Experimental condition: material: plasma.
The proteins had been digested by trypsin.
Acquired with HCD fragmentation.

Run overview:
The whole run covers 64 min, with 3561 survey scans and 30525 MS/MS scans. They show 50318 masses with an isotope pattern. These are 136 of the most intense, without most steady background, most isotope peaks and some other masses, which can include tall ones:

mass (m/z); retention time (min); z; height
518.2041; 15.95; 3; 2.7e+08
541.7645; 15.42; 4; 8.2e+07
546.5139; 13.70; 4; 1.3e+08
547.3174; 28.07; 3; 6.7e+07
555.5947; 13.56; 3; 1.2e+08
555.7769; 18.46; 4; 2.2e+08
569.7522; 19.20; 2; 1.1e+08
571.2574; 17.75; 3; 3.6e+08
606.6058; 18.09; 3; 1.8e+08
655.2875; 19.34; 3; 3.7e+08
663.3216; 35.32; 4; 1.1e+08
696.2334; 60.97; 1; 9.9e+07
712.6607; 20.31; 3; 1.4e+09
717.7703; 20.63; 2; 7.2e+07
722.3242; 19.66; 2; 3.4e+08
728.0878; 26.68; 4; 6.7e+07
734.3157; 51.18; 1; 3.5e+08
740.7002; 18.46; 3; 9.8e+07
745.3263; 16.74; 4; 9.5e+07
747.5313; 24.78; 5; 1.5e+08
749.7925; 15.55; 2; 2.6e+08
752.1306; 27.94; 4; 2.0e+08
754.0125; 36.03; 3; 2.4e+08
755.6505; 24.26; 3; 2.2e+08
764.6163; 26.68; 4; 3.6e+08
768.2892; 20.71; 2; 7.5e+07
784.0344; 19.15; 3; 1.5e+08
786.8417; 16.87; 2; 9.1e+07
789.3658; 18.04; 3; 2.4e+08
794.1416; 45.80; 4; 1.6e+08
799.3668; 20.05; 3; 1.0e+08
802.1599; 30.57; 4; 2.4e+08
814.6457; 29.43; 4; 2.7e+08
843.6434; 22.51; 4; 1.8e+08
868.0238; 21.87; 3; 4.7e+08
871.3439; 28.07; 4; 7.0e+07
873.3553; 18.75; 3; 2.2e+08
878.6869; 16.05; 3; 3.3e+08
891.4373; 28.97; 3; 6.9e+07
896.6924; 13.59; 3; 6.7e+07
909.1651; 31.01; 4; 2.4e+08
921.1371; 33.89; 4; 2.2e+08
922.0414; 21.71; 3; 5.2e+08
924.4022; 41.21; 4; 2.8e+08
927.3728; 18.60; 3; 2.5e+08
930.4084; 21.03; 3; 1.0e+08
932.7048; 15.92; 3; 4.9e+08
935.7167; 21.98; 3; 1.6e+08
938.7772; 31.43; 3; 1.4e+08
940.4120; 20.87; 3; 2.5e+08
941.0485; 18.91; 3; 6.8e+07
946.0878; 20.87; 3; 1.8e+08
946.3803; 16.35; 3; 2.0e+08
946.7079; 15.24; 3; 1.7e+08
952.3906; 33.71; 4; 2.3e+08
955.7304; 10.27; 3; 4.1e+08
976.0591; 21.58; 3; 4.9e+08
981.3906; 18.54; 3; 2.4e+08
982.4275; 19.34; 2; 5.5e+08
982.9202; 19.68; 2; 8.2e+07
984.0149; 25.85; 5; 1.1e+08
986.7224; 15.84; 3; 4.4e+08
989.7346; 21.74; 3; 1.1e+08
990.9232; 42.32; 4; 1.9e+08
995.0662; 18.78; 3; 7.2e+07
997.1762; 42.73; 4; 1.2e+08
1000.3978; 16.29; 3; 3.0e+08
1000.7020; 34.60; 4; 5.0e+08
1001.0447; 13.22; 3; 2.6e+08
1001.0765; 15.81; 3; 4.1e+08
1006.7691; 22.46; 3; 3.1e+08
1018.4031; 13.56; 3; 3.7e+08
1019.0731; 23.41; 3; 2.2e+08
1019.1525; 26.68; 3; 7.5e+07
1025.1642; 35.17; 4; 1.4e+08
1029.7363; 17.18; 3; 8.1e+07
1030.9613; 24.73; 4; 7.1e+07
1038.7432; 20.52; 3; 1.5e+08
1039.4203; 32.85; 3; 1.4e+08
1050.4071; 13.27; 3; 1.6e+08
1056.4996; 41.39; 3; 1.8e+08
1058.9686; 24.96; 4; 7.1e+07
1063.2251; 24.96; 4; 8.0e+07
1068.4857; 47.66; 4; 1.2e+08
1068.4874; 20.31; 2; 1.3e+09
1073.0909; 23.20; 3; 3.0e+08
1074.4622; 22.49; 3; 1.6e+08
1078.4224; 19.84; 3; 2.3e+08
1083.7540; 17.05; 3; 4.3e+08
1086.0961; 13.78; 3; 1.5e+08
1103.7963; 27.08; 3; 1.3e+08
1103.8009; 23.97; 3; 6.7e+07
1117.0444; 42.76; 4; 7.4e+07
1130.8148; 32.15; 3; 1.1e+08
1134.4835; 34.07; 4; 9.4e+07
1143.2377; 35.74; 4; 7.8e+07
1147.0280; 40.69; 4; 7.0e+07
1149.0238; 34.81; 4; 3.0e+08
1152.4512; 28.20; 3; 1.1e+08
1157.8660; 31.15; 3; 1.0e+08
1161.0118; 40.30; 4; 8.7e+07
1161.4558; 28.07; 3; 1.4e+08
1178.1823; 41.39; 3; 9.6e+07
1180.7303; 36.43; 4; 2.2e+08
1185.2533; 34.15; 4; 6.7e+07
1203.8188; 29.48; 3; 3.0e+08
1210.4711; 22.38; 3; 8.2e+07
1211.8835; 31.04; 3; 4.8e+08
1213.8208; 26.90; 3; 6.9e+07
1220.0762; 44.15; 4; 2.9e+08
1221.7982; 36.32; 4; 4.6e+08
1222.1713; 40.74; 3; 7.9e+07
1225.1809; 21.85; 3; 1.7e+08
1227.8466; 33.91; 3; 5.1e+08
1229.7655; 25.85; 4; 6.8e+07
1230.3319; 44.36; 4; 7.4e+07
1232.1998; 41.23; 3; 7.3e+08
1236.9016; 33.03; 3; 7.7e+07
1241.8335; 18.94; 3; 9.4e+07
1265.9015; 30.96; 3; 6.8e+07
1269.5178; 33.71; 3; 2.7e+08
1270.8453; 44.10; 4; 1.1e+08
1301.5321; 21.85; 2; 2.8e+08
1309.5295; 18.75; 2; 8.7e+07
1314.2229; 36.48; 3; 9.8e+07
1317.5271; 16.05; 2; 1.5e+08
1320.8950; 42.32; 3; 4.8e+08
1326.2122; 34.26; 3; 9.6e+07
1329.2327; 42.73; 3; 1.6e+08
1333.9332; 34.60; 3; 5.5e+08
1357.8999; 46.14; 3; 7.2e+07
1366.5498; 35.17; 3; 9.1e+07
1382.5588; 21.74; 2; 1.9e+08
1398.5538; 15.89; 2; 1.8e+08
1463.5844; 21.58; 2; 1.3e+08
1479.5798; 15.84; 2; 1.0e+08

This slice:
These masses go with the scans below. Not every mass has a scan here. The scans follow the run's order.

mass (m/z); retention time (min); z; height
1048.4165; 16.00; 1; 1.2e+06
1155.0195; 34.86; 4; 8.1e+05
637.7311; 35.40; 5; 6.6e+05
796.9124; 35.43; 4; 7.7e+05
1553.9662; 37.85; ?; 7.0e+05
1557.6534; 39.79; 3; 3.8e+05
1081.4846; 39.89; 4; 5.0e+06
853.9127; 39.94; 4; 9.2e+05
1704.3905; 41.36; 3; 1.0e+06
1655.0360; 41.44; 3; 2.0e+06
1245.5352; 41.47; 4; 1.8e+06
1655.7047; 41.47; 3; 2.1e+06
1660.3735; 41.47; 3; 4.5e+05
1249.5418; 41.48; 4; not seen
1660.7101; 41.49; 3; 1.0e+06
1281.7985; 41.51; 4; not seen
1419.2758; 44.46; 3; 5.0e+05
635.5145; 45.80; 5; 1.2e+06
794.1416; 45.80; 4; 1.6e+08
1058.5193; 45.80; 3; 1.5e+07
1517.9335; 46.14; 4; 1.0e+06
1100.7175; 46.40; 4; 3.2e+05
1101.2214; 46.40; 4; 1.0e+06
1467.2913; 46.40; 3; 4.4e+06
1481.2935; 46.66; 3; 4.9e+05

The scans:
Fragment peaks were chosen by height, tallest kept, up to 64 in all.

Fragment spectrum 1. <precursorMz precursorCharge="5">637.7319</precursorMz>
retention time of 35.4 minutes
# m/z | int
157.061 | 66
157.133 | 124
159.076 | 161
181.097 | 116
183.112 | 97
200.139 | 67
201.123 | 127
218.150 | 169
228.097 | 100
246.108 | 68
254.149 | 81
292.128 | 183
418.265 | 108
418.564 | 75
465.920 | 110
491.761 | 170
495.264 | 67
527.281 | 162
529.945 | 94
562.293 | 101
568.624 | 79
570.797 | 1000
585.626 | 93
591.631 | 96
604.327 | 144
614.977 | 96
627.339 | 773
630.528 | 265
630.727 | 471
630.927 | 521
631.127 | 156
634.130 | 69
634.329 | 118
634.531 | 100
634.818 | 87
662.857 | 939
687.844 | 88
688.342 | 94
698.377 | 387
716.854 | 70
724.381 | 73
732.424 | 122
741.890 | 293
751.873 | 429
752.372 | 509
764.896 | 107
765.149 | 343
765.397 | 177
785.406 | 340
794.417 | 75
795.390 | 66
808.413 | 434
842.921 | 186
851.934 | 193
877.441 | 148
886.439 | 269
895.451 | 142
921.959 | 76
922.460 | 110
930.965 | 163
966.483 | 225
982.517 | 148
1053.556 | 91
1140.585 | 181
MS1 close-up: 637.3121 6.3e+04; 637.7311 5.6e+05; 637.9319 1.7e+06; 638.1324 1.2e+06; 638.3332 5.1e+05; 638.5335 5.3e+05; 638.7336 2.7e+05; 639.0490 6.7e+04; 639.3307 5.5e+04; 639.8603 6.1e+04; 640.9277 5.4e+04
Matches:
1. GAYQNNEIKHIYAISSAALSASYKADTVAK 99%
Labelled peaks:
m/z 159.08: int. SA
m/z 200.14: y2-H2O
m/z 201.12: y2-NH3
m/z 218.15: y2
m/z 228.10: int. SSA-H2O
m/z 246.11: int. SSA
m/z 292.13: b3
m/z 418.27: y4
m/z 418.56: y12+++
m/z 465.92: y14+++
m/z 491.76: y9++
m/z 527.28: y10++
m/z 570.80: y11++
m/z 604.33: y6
m/z 627.34: y12++
m/z 634.13: precursor-H2O^5
m/z 634.33: precursor-NH3^5
m/z 634.53: precursor-NH3^5 13C
m/z 634.82: b11++
m/z 662.86: y13++
m/z 698.38: y14++
m/z 732.42: y7
m/z 741.89: y15++
m/z 751.87: b13++
m/z 752.37: b13++ 13C
m/z 785.41: y16++
m/z 808.41: b14++
m/z 842.92: b15-H2O++
m/z 851.93: b15++
m/z 886.44: b16-H2O++
m/z 895.45: b16++
m/z 921.96: b17-H2O++
m/z 922.46: b17-H2O++ 13C
m/z 930.97: b17++
m/z 966.48: b18++
m/z 982.52: y9
m/z 1053.56: y10
m/z 1140.59: y11

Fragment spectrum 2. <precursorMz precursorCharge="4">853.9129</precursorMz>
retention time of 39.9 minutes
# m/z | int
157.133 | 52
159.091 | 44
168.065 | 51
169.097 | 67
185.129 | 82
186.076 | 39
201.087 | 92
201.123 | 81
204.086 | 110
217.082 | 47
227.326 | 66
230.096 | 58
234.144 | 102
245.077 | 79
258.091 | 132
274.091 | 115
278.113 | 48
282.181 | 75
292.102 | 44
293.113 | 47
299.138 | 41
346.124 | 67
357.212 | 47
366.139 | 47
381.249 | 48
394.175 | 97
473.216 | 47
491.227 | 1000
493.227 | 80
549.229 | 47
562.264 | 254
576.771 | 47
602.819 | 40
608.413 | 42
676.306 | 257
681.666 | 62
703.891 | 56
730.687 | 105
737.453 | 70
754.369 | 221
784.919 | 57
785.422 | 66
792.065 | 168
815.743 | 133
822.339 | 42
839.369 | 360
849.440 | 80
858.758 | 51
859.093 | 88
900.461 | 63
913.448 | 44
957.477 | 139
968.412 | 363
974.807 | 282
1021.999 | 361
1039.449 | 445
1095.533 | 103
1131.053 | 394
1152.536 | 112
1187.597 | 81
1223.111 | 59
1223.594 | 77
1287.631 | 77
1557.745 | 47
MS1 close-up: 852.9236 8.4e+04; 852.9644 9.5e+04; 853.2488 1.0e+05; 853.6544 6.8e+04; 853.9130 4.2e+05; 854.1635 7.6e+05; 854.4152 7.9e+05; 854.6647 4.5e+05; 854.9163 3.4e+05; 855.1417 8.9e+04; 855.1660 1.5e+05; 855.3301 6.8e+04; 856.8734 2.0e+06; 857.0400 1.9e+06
Matches:
1. DLKPAIVKVYDYYETDEFAIAEYNAPC(cam)SK 99%
Labelled peaks:
m/z 157.13: int. AI-CO
m/z 169.10: int. PA
m/z 185.13: int. AI
m/z 201.09: int. AE
m/z 201.12: a2
m/z 217.08: int. TD
m/z 230.10: int. PC(cam)-CO
m/z 234.14: y2
m/z 245.08: int. DE
m/z 258.09: int. PC(cam)
m/z 278.11: int. YN
m/z 282.18: int. PAI
m/z 293.11: int. YE
m/z 346.12: int. ETD
m/z 357.21: b3
m/z 381.25: int. PAIV
m/z 394.18: y3
m/z 473.22: y4-H2O
m/z 491.23: y4
m/z 562.26: y5
m/z 576.77: y10++
m/z 608.41: int. PAIVKV
m/z 676.31: y6
m/z 681.67: b17+++
m/z 730.69: b18+++
m/z 737.45: b7
m/z 754.37: b19+++
m/z 784.92: b13++
m/z 785.42: b13++ 13C
m/z 792.07: b20+++
m/z 815.74: b21+++
m/z 822.34: y7-NH3
m/z 839.37: y7
m/z 849.44: b14++
m/z 858.76: b22+++
m/z 859.09: b22+++ 13C
m/z 957.48: b16++
m/z 968.41: y8
m/z 974.81: b25+++
m/z 1022.00: b17++
m/z 1039.45: y9
m/z 1095.53: b18++
m/z 1131.05: b19++
m/z 1152.54: y10
m/z 1187.60: b20++
m/z 1223.11: b21++
m/z 1287.63: b22++

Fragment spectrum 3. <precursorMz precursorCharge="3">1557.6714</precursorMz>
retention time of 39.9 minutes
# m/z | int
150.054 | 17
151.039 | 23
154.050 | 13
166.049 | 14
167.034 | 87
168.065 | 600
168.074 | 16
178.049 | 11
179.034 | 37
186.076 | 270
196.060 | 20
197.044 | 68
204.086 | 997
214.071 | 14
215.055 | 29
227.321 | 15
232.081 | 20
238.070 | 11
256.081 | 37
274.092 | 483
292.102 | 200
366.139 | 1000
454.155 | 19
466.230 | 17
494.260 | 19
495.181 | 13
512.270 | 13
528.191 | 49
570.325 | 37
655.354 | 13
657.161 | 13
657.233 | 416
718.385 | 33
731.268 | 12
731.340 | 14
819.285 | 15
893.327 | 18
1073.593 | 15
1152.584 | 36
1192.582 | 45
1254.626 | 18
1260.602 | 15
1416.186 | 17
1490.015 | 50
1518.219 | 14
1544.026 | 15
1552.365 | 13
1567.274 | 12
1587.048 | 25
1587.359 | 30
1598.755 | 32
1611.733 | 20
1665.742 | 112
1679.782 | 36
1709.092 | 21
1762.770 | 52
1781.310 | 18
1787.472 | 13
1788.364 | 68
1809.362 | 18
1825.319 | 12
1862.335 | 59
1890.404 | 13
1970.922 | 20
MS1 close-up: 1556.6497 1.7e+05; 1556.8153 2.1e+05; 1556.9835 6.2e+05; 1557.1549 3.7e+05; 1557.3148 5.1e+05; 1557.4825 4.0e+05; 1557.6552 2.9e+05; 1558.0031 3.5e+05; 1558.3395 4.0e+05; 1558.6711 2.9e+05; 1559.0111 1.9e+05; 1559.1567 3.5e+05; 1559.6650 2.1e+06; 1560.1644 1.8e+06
Matches: unknown

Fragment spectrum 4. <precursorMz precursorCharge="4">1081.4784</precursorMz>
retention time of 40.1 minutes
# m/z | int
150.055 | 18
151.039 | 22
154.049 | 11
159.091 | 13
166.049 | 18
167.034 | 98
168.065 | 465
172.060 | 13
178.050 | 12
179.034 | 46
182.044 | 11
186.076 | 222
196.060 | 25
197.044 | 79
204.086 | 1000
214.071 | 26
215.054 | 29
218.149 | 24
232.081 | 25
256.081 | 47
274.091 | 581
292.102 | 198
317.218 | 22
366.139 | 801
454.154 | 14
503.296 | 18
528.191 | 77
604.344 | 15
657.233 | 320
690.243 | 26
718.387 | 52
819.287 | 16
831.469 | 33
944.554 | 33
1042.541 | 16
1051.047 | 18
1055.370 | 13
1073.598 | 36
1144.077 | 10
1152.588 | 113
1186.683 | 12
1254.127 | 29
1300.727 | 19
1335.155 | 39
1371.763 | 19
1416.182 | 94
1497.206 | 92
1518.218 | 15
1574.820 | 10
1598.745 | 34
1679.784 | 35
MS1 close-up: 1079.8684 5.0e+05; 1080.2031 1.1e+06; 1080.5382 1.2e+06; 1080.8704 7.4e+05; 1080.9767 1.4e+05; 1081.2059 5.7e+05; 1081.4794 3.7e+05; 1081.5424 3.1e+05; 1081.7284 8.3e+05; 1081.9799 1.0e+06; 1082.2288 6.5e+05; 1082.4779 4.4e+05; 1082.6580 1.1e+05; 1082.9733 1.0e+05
Matches:
1. VLSNNSDANLELINTWVAK, glycosylated (about 2222 Da of glycan, composition uncertain) 90%
Labelled peaks:
m/z 159.09: imm W
m/z 168.07: oxonium HexNAc-2H2O
m/z 186.08: oxonium HexNAc-H2O
m/z 204.09: oxonium HexNAc
m/z 218.15: y2
m/z 274.09: oxonium NeuAc-H2O
m/z 292.10: oxonium NeuAc
m/z 317.22: y3
m/z 366.14: oxonium HexHexNAc
m/z 503.30: y4
m/z 528.19: oxonium Hex2HexNAc
m/z 604.34: y5
m/z 657.23: oxonium HexHexNAcNeuAc
m/z 718.39: y6
m/z 831.47: y7
m/z 944.55: y8
m/z 1051.05: Y0++
m/z 1073.60: y9
m/z 1152.59: Y1++
m/z 1186.68: y10
m/z 1254.13: Y2++
m/z 1300.73: y11
m/z 1335.16: Y3++
m/z 1371.76: y12
m/z 1416.18: Y4++
m/z 1497.21: Y5++

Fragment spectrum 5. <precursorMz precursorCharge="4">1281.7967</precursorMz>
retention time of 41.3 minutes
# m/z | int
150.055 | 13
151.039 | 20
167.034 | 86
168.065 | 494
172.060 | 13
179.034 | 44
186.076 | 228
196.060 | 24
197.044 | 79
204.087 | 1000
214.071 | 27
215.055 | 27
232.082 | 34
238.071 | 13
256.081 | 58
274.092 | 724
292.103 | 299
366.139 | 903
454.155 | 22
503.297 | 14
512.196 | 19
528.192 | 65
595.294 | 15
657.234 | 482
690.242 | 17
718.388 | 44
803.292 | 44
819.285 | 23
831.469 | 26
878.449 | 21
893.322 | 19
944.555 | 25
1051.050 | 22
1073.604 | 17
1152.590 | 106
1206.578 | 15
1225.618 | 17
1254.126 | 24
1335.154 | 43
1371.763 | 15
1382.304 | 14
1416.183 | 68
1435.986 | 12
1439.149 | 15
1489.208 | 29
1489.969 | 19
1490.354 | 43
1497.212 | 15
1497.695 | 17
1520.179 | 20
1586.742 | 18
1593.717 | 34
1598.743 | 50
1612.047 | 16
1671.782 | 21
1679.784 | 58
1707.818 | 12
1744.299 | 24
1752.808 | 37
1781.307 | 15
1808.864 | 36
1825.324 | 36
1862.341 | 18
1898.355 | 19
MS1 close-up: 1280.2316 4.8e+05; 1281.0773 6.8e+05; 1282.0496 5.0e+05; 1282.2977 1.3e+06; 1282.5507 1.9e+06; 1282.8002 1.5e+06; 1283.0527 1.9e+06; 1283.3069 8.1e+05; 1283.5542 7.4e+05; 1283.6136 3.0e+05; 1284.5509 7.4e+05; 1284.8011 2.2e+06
Matches:
1. VLSNNSDANLELINTWVAK, glycosylated (about 3023 Da of glycan, composition uncertain) 90%
Labelled peaks:
m/z 168.07: oxonium HexNAc-2H2O
m/z 186.08: oxonium HexNAc-H2O
m/z 204.09: oxonium HexNAc
m/z 274.09: oxonium NeuAc-H2O
m/z 292.10: oxonium NeuAc
m/z 366.14: oxonium HexHexNAc
m/z 503.30: y4
m/z 528.19: oxonium Hex2HexNAc
m/z 657.23: oxonium HexHexNAcNeuAc
m/z 718.39: y6
m/z 831.47: y7
m/z 944.56: y8
m/z 1051.05: Y0++
m/z 1073.60: y9
m/z 1152.59: Y1++
m/z 1254.13: Y2++
m/z 1335.15: Y3++
m/z 1371.76: y12
m/z 1416.18: Y4++
m/z 1497.21: Y5++

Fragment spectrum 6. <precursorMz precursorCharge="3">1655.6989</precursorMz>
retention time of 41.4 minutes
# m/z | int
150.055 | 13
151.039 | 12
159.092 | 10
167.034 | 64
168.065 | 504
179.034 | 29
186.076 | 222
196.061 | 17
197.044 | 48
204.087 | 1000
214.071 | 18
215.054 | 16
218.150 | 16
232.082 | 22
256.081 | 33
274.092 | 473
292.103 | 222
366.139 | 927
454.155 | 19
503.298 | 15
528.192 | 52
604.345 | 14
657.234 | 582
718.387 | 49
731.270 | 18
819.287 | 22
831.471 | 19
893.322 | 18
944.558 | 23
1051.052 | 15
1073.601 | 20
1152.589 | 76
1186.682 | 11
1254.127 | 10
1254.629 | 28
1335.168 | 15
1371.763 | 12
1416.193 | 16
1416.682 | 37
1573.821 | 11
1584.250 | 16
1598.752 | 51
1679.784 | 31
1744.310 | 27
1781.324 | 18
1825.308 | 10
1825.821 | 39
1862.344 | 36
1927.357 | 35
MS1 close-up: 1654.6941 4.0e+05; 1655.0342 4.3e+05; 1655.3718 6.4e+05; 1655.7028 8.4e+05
Matches:
1. VLSNNSDANLELINTWVAK plus an N-glycan near 2864 Da; its composition is open 90%
Labelled peaks:
m/z 159.09: imm W
m/z 168.07: oxonium HexNAc-2H2O
m/z 186.08: oxonium HexNAc-H2O
m/z 204.09: oxonium HexNAc
m/z 218.15: y2
m/z 366.14: oxonium HexHexNAc
m/z 503.30: y4
m/z 528.19: oxonium Hex2HexNAc
m/z 604.35: y5
m/z 718.39: y6
m/z 831.47: y7
m/z 944.56: y8
m/z 1051.05: Y0++
m/z 1073.60: y9
m/z 1152.59: Y1++
m/z 1186.68: y10
m/z 1254.13: Y2++
m/z 1254.63: Y2++ 13C
m/z 1371.76: y12
m/z 1416.19: Y4++
m/z 1573.82: y14

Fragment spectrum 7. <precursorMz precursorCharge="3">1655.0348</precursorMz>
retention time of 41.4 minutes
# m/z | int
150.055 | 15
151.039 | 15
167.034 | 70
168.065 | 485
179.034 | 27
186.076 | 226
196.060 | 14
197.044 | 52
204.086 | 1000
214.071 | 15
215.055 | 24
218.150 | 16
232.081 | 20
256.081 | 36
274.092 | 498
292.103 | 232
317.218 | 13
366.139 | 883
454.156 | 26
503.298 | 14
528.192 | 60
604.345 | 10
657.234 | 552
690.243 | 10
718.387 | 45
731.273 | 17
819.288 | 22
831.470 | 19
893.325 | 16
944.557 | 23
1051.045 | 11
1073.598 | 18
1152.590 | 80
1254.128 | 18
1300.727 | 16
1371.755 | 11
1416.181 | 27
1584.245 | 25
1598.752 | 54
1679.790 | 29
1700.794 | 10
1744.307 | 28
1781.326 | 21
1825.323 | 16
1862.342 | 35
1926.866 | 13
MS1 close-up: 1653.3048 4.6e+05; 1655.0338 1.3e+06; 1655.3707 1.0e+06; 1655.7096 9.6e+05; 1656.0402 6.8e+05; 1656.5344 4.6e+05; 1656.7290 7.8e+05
Matches:
1. VLSN(HexNAc5Hex6NeuAc3)NSDANLELINTWVAK selected as M+1 90%
Labelled peaks:
m/z 168.07: oxonium HexNAc-2H2O
m/z 186.08: oxonium HexNAc-H2O
m/z 204.09: oxonium HexNAc
m/z 218.15: y2
m/z 274.09: oxonium NeuAc-H2O
m/z 292.10: oxonium NeuAc
m/z 317.22: y3
m/z 366.14: oxonium HexHexNAc
m/z 503.30: y4
m/z 528.19: oxonium Hex2HexNAc
m/z 604.35: y5
m/z 657.23: oxonium HexHexNAcNeuAc
m/z 718.39: y6
m/z 831.47: y7
m/z 944.56: y8
m/z 1051.05: Y0++
m/z 1073.60: y9
m/z 1152.59: Y1++
m/z 1254.13: Y2++
m/z 1300.73: y11
m/z 1371.76: y12
m/z 1416.18: Y4++

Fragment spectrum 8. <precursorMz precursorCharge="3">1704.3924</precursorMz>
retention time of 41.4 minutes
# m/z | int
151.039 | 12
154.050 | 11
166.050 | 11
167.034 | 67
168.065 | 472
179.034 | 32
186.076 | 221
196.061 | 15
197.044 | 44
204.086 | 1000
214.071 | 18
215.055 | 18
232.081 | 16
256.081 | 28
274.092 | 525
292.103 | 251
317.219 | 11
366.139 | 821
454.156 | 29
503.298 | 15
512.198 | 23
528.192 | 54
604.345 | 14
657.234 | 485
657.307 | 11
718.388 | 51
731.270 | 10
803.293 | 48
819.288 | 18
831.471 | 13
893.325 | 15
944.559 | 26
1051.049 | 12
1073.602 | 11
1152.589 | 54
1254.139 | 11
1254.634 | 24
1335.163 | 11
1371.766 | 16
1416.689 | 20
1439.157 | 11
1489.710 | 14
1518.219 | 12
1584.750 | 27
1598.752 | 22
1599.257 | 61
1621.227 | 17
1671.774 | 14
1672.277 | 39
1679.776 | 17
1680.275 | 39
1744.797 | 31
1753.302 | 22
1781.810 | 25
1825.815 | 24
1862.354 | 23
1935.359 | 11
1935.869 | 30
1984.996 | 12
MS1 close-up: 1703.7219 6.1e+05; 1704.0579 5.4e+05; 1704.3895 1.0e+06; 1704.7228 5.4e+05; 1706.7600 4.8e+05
Matches:
1. VLSNNSDANLELINTWVAK, glycosylated (about 3010 Da of glycan, composition uncertain) 90%
Labelled peaks:
m/z 168.07: oxonium HexNAc-2H2O
m/z 186.08: oxonium HexNAc-H2O
m/z 204.09: oxonium HexNAc
m/z 317.22: y3
m/z 366.14: oxonium HexHexNAc
m/z 503.30: y4
m/z 512.20: oxonium HexHexNAcFuc
m/z 528.19: oxonium Hex2HexNAc
m/z 604.35: y5
m/z 718.39: y6
m/z 831.47: y7
m/z 944.56: y8
m/z 1051.05: Y0++
m/z 1073.60: y9
m/z 1152.59: Y1++
m/z 1254.14: Y2++
m/z 1254.63: Y2++ 13C
m/z 1335.16: Y3++
m/z 1371.77: y12
m/z 1985.00: y18-NH3

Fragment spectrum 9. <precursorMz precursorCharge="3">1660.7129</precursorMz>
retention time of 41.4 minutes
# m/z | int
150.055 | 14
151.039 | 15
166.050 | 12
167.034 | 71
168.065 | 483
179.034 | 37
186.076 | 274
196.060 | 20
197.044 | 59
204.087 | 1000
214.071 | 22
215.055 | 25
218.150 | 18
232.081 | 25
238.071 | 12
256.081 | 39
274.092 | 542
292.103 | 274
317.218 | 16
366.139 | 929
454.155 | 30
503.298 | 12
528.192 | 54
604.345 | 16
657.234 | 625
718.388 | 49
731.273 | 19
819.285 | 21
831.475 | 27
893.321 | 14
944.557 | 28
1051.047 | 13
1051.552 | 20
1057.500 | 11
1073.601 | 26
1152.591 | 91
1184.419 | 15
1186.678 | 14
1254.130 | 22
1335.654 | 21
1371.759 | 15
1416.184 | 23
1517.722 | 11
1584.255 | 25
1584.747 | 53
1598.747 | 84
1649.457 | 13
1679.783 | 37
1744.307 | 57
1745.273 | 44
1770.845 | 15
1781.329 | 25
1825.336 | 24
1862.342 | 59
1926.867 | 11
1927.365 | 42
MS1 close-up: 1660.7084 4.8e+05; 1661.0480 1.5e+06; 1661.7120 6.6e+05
Matches:
1. VLSNNSDANLELINTWVAK carrying about 2879 Da of N-glycan of unsettled composition 90%
Labelled peaks:
m/z 168.07: oxonium HexNAc-2H2O
m/z 186.08: oxonium HexNAc-H2O
m/z 204.09: oxonium HexNAc
m/z 218.15: y2
m/z 274.09: oxonium NeuAc-H2O
m/z 292.10: oxonium NeuAc
m/z 317.22: y3
m/z 366.14: oxonium HexHexNAc
m/z 503.30: y4
m/z 528.19: oxonium Hex2HexNAc
m/z 604.35: y5
m/z 657.23: oxonium HexHexNAcNeuAc
m/z 718.39: y6
m/z 831.48: y7
m/z 944.56: y8
m/z 1051.05: Y0++
m/z 1051.55: Y0++ 13C
m/z 1073.60: y9
m/z 1152.59: Y1++
m/z 1186.68: y10
m/z 1254.13: Y2++
m/z 1371.76: y12
m/z 1416.18: Y4++

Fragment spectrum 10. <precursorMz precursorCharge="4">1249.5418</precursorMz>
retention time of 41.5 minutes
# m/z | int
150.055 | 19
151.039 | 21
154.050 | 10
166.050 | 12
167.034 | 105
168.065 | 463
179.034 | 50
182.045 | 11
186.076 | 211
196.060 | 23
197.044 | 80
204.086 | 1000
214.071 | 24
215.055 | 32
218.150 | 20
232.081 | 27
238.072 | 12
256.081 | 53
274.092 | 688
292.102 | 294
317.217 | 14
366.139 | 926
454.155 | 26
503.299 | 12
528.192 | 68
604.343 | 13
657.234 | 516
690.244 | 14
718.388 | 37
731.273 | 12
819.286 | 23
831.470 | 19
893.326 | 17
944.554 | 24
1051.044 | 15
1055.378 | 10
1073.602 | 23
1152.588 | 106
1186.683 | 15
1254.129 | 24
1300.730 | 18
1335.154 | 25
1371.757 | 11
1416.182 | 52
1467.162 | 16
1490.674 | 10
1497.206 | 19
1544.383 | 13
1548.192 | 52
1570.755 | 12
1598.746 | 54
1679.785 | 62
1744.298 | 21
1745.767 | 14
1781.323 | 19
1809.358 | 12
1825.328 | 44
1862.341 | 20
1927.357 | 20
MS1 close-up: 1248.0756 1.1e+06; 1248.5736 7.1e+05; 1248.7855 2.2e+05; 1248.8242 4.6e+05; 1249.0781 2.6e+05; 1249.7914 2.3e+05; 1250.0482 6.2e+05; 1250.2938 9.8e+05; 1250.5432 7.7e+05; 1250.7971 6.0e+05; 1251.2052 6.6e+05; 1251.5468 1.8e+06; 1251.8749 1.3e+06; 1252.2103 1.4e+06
Matches:
1. VLSNNSDANLELINTWVAK with an N-glycan of about 2894 Da, composition not settled 90%
Labelled peaks:
m/z 168.07: oxonium HexNAc-2H2O
m/z 186.08: oxonium HexNAc-H2O
m/z 204.09: oxonium HexNAc
m/z 218.15: y2
m/z 274.09: oxonium NeuAc-H2O
m/z 292.10: oxonium NeuAc
m/z 317.22: y3
m/z 366.14: oxonium HexHexNAc
m/z 503.30: y4
m/z 528.19: oxonium Hex2HexNAc
m/z 604.34: y5
m/z 657.23: oxonium HexHexNAcNeuAc
m/z 718.39: y6
m/z 831.47: y7
m/z 944.55: y8
m/z 1051.04: Y0++
m/z 1073.60: y9
m/z 1152.59: Y1++
m/z 1186.68: y10
m/z 1254.13: Y2++
m/z 1300.73: y11
m/z 1335.15: Y3++
m/z 1371.76: y12
m/z 1416.18: Y4++
m/z 1497.21: Y5++

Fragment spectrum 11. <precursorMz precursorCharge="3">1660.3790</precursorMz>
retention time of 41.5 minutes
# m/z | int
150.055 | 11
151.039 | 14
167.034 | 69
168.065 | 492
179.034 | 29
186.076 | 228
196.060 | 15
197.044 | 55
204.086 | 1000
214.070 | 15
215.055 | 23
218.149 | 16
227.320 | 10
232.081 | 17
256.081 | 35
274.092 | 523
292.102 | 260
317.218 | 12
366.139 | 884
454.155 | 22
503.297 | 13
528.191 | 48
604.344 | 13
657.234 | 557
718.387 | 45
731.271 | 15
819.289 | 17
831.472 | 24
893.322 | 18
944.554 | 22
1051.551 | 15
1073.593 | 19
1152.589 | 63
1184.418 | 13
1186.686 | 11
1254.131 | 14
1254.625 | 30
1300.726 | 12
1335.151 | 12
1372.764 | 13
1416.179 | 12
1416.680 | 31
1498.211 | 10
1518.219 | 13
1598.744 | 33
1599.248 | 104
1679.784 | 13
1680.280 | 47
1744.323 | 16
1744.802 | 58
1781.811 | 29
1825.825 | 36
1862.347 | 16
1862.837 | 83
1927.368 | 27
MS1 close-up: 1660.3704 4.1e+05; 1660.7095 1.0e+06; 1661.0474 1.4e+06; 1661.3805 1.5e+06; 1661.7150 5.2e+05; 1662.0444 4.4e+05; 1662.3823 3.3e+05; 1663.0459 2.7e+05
Matches:
1. VLSNNSDANLELINTWVAK carrying about 2878 Da of N-glycan of unsettled composition 90%
Labelled peaks:
m/z 168.07: oxonium HexNAc-2H2O
m/z 186.08: oxonium HexNAc-H2O
m/z 204.09: oxonium HexNAc
m/z 218.15: y2
m/z 274.09: oxonium NeuAc-H2O
m/z 292.10: oxonium NeuAc
m/z 317.22: y3
m/z 366.14: oxonium HexHexNAc
m/z 503.30: y4
m/z 528.19: oxonium Hex2HexNAc
m/z 604.34: y5
m/z 657.23: oxonium HexHexNAcNeuAc
m/z 718.39: y6
m/z 831.47: y7
m/z 944.55: y8
m/z 1073.59: y9
m/z 1152.59: Y1++
m/z 1186.69: y10
m/z 1254.13: Y2++
m/z 1254.63: Y2++ 13C
m/z 1300.73: y11
m/z 1335.15: Y3++
m/z 1416.18: Y4++
m/z 1416.68: Y4++ 13C

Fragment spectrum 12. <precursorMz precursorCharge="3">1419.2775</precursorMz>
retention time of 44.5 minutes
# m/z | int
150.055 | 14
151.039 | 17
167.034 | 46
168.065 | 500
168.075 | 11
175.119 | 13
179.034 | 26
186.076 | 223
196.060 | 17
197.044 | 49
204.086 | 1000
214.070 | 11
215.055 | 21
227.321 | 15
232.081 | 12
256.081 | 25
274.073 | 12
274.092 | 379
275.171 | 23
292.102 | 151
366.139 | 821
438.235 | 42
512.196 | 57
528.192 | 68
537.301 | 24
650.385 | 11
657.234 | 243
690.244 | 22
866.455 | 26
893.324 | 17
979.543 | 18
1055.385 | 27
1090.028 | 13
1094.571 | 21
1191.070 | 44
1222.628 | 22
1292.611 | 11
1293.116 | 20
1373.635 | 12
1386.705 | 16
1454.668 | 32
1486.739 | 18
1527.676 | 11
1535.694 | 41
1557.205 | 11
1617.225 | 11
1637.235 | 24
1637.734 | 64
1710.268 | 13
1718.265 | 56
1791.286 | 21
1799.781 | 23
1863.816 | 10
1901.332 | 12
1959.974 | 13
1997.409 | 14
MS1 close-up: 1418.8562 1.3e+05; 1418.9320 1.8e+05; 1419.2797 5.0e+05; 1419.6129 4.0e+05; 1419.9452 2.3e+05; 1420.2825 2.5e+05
Matches:
1. SLTFNETYQDISELVYGAK plus an N-glycan near 2077 Da; its composition is open, taking the precursor as the M+1 isotope peak 90%
Labelled peaks:
m/z 168.07: oxonium HexNAc-2H2O
m/z 186.08: oxonium HexNAc-H2O
m/z 204.09: oxonium HexNAc
m/z 275.17: y3
m/z 366.14: oxonium HexHexNAc
m/z 438.24: y4
m/z 512.20: oxonium HexHexNAcFuc
m/z 528.19: oxonium Hex2HexNAc
m/z 537.30: y5
m/z 650.39: y6
m/z 866.46: y8
m/z 979.54: y9
m/z 1094.57: y10
m/z 1191.07: Y1++
m/z 1222.63: y11
m/z 1292.61: Y2++
m/z 1293.12: Y2++ 13C
m/z 1373.64: Y3++
m/z 1454.67: Y4++
m/z 1486.74: y13
m/z 1535.69: Y5++

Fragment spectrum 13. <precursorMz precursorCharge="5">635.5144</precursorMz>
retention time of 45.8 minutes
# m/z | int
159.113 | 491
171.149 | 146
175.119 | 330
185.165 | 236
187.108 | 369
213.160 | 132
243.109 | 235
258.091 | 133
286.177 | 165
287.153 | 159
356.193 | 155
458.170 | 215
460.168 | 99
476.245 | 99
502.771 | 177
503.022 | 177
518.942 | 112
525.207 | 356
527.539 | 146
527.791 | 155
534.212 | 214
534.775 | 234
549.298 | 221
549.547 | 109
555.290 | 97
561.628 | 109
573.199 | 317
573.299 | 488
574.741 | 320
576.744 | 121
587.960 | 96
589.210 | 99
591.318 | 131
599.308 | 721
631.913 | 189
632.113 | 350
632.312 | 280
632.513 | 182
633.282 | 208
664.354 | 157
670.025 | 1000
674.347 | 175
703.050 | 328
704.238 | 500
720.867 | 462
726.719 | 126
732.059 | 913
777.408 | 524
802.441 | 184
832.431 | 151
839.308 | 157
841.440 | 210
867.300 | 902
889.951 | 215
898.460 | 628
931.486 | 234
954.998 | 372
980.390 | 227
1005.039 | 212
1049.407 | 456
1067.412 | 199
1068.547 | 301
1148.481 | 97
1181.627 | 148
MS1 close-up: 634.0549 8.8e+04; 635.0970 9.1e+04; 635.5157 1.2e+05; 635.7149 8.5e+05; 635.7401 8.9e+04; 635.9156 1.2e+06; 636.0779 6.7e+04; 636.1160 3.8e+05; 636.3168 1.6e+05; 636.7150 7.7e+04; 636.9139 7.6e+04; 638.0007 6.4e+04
Matches:
1. MPC(cam)AEDYLSVVLNQLC(cam)VLHEKTPVSDR 95%
2. PMC(cam)AEDYLSVVLNQLC(cam)VLHEKTPVSDR 5%
Labelled peaks (first sequence):
m/z 159.11: int. SV-CO
m/z 175.12: y1
m/z 185.17: int. VL-CO
m/z 187.11: int. SV
m/z 213.16: int. VL
m/z 243.11: int. NQ
m/z 258.09: int. PC(cam)
m/z 286.18: int. SVV
m/z 287.15: y5++
m/z 356.19: int. LNQ
m/z 458.17: int. PC(cam)AE
m/z 460.17: b4
m/z 476.25: y4
m/z 534.78: y9++
m/z 555.29: y5-H2O
m/z 573.20: int. PC(cam)AED
m/z 573.30: y5
m/z 589.21: b5
m/z 591.32: y10++
m/z 599.31: y15+++
m/z 631.91: precursor-H2O^5
m/z 632.11: precursor-NH3^5
m/z 632.31: precursor-NH3^5 13C
m/z 632.51: precursor-NH3^5 13C2
m/z 670.03: y17+++
m/z 674.35: y6
m/z 703.05: y18+++
m/z 704.24: b6
m/z 720.87: y12++
m/z 732.06: y19+++
m/z 777.41: y13++
m/z 802.44: y7
m/z 832.43: y14-H2O++
m/z 839.31: a7
m/z 841.44: y14++
m/z 867.30: b7
m/z 889.95: y15-NH3++
m/z 898.46: y15++
m/z 931.49: y8
m/z 955.00: y16++
m/z 980.39: b8
m/z 1049.41: b9-H2O
m/z 1067.41: b9
m/z 1068.55: y9
m/z 1148.48: b10-H2O
m/z 1181.63: y10

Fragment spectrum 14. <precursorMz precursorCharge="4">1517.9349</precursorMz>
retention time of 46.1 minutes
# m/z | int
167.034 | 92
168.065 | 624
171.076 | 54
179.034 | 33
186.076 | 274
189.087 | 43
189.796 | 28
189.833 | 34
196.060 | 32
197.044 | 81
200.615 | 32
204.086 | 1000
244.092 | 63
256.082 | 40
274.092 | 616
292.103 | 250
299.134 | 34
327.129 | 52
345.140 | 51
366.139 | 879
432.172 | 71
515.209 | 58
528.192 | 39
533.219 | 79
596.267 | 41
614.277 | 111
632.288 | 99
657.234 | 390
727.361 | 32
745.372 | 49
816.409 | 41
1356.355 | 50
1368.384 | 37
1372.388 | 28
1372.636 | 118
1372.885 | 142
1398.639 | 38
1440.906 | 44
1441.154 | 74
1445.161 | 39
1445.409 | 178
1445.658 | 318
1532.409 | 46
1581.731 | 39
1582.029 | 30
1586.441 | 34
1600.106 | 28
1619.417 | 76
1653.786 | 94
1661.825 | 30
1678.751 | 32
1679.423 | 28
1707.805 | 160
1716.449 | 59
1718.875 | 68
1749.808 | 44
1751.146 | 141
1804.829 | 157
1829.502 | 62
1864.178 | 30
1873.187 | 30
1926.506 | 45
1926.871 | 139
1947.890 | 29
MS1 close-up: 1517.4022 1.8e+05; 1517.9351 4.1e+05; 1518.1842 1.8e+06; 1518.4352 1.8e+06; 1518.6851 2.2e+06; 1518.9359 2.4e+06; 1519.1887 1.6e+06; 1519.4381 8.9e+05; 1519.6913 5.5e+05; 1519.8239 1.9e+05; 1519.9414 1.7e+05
Matches: unidentified

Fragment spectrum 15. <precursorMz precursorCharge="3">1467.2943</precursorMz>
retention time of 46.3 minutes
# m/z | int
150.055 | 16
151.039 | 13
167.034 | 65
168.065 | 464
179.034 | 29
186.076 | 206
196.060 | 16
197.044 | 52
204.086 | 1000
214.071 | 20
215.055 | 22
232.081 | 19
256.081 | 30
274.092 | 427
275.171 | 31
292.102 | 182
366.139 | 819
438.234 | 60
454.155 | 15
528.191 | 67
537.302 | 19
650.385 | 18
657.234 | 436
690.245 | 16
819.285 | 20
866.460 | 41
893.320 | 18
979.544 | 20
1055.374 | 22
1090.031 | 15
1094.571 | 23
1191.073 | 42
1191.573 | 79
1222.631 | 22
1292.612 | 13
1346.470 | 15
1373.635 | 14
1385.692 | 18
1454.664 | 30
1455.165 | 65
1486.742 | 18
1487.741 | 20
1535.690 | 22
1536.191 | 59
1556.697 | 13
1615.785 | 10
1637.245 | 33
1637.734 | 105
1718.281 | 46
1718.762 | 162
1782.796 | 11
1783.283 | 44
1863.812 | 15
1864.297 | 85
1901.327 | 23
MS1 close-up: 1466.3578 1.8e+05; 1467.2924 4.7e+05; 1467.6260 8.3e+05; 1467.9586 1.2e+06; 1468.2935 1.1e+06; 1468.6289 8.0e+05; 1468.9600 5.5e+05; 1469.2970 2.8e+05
Matches:
1. SLTFNETYQDISELVYGAK with an N-glycan of about 2222 Da, composition not settled 90%
Labelled peaks:
m/z 168.07: oxonium HexNAc-2H2O
m/z 186.08: oxonium HexNAc-H2O
m/z 204.09: oxonium HexNAc
m/z 274.09: oxonium NeuAc-H2O
m/z 275.17: y3
m/z 292.10: oxonium NeuAc
m/z 366.14: oxonium HexHexNAc
m/z 438.23: y4
m/z 528.19: oxonium Hex2HexNAc
m/z 537.30: y5
m/z 650.39: y6
m/z 657.23: oxonium HexHexNAcNeuAc
m/z 866.46: y8
m/z 979.54: y9
m/z 1094.57: y10
m/z 1191.07: Y1++
m/z 1191.57: Y1++ 13C
m/z 1222.63: y11
m/z 1292.61: Y2++
m/z 1373.64: Y3++
m/z 1385.69: y12
m/z 1454.66: Y4++
m/z 1455.17: Y4++ 13C
m/z 1486.74: y13
m/z 1487.74: y13 13C
m/z 1535.69: Y5++
m/z 1536.19: Y5++ 13C
m/z 1615.79: y14

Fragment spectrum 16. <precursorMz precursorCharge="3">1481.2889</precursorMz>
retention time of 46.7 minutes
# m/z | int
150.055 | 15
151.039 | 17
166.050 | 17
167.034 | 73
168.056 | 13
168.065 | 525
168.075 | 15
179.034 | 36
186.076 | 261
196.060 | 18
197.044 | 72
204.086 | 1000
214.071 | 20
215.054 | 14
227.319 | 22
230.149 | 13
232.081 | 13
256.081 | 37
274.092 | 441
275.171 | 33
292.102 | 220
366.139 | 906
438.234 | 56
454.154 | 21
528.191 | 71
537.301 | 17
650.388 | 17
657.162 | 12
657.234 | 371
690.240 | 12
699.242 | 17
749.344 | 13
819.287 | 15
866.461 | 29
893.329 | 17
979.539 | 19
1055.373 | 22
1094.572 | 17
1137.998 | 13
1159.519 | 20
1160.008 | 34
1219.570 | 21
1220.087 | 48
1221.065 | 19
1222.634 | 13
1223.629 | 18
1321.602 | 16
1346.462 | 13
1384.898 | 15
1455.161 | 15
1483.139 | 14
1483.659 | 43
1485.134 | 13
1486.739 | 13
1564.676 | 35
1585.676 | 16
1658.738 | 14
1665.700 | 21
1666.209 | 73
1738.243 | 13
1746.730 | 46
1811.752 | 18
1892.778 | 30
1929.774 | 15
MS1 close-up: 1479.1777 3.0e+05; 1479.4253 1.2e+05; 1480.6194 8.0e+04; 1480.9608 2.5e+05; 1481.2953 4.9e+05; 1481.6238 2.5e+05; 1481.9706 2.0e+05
Matches: no peptide assigned

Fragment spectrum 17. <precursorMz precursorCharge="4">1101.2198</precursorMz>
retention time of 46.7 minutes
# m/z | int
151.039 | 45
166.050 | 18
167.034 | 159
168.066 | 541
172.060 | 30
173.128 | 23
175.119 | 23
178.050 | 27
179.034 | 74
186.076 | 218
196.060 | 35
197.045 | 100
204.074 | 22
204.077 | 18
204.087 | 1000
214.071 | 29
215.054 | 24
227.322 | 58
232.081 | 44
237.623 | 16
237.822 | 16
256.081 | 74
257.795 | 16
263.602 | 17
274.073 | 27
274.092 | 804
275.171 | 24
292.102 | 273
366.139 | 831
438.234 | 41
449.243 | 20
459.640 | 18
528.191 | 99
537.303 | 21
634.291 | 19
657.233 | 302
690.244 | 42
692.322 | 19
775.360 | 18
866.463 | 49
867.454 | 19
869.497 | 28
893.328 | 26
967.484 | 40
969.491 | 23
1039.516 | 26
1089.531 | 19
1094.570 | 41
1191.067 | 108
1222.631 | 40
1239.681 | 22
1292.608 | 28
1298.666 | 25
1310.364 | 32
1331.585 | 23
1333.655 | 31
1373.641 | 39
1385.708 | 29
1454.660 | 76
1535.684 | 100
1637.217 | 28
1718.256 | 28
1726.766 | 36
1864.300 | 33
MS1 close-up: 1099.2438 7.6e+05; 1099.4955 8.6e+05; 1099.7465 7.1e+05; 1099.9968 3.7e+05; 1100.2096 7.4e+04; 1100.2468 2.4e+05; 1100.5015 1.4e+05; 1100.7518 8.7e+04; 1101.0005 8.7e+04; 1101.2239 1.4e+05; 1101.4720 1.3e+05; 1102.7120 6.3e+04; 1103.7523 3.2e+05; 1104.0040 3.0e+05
Matches:
1. SLTFNETYQDISELVYGAK plus an N-glycan near 2223 Da; its composition is open, taking the precursor as the M+1 isotope peak 90%
Labelled peaks:
m/z 168.07: oxonium HexNAc-2H2O
m/z 173.13: a2
m/z 186.08: oxonium HexNAc-H2O
m/z 204.09: oxonium HexNAc
m/z 275.17: y3
m/z 366.14: oxonium HexHexNAc
m/z 438.23: y4
m/z 449.24: b4
m/z 528.19: oxonium Hex2HexNAc
m/z 537.30: y5
m/z 692.32: b6
m/z 775.36: b7-H2O
m/z 866.46: y8
m/z 1089.53: Y0++
m/z 1094.57: y10
m/z 1191.07: Y1++
m/z 1222.63: y11
m/z 1292.61: Y2++
m/z 1373.64: Y3++
m/z 1385.71: y12
m/z 1454.66: Y4++
m/z 1535.68: Y5++

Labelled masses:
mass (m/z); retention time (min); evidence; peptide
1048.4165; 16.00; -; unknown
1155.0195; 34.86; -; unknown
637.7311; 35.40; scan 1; GAYQNNEIKHIYAISSAALSASYKADTVAK
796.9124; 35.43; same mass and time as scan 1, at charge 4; GAYQNNEIKHIYAISSAALSASYKADTVAK
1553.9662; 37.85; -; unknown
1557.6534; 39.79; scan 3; unknown
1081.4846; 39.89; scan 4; VLSNNSDANLELINTWVAK, glycosylated (about 2222 Da of glycan, composition uncertain)
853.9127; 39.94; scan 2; DLKPAIVKVYDYYETDEFAIAEYNAPC(cam)SK
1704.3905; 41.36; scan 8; VLSNNSDANLELINTWVAK, glycosylated (about 3010 Da of glycan, composition uncertain)
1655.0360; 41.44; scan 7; VLSN(HexNAc5Hex6NeuAc3)NSDANLELINTWVAK selected as M+1
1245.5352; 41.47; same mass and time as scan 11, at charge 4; VLSNNSDANLELINTWVAK with an N-glycan of about 2878 Da, composition not settled
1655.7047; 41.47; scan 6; VLSNNSDANLELINTWVAK with an N-glycan of about 2864 Da, composition not settled
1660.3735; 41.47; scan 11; VLSNNSDANLELINTWVAK, glycosylated (about 2878 Da of glycan, composition uncertain)
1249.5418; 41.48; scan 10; VLSNNSDANLELINTWVAK carrying about 2894 Da of N-glycan of unsettled composition
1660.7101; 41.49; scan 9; VLSNNSDANLELINTWVAK plus an N-glycan near 2879 Da; its composition is open
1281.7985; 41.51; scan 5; VLSNNSDANLELINTWVAK plus an N-glycan near 3023 Da; its composition is open
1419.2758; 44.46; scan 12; SLTFNETYQDISELVYGAK plus an N-glycan near 2077 Da; its composition is open, taking the precursor as the M+1 isotope peak
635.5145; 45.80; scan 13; MPC(cam)AEDYLSVVLNQLC(cam)VLHEKTPVSDR
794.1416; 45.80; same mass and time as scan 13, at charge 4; MPC(cam)AEDYLSVVLNQLC(cam)VLHEKTPVSDR
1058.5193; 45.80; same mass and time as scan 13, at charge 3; MPC(cam)AEDYLSVVLNQLC(cam)VLHEKTPVSDR
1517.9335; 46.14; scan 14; unknown
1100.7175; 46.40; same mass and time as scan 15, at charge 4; SLTFNETYQDISELVYGAK carrying about 2222 Da of N-glycan of unsettled composition
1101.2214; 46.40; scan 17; SLTFNETYQDISELVYGAK plus an N-glycan near 2223 Da; its composition is open, taking the precursor as the M+1 isotope peak
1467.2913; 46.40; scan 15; SLTFNETYQDISELVYGAK with an N-glycan of about 2222 Da, composition not settled
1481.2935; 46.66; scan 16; unknown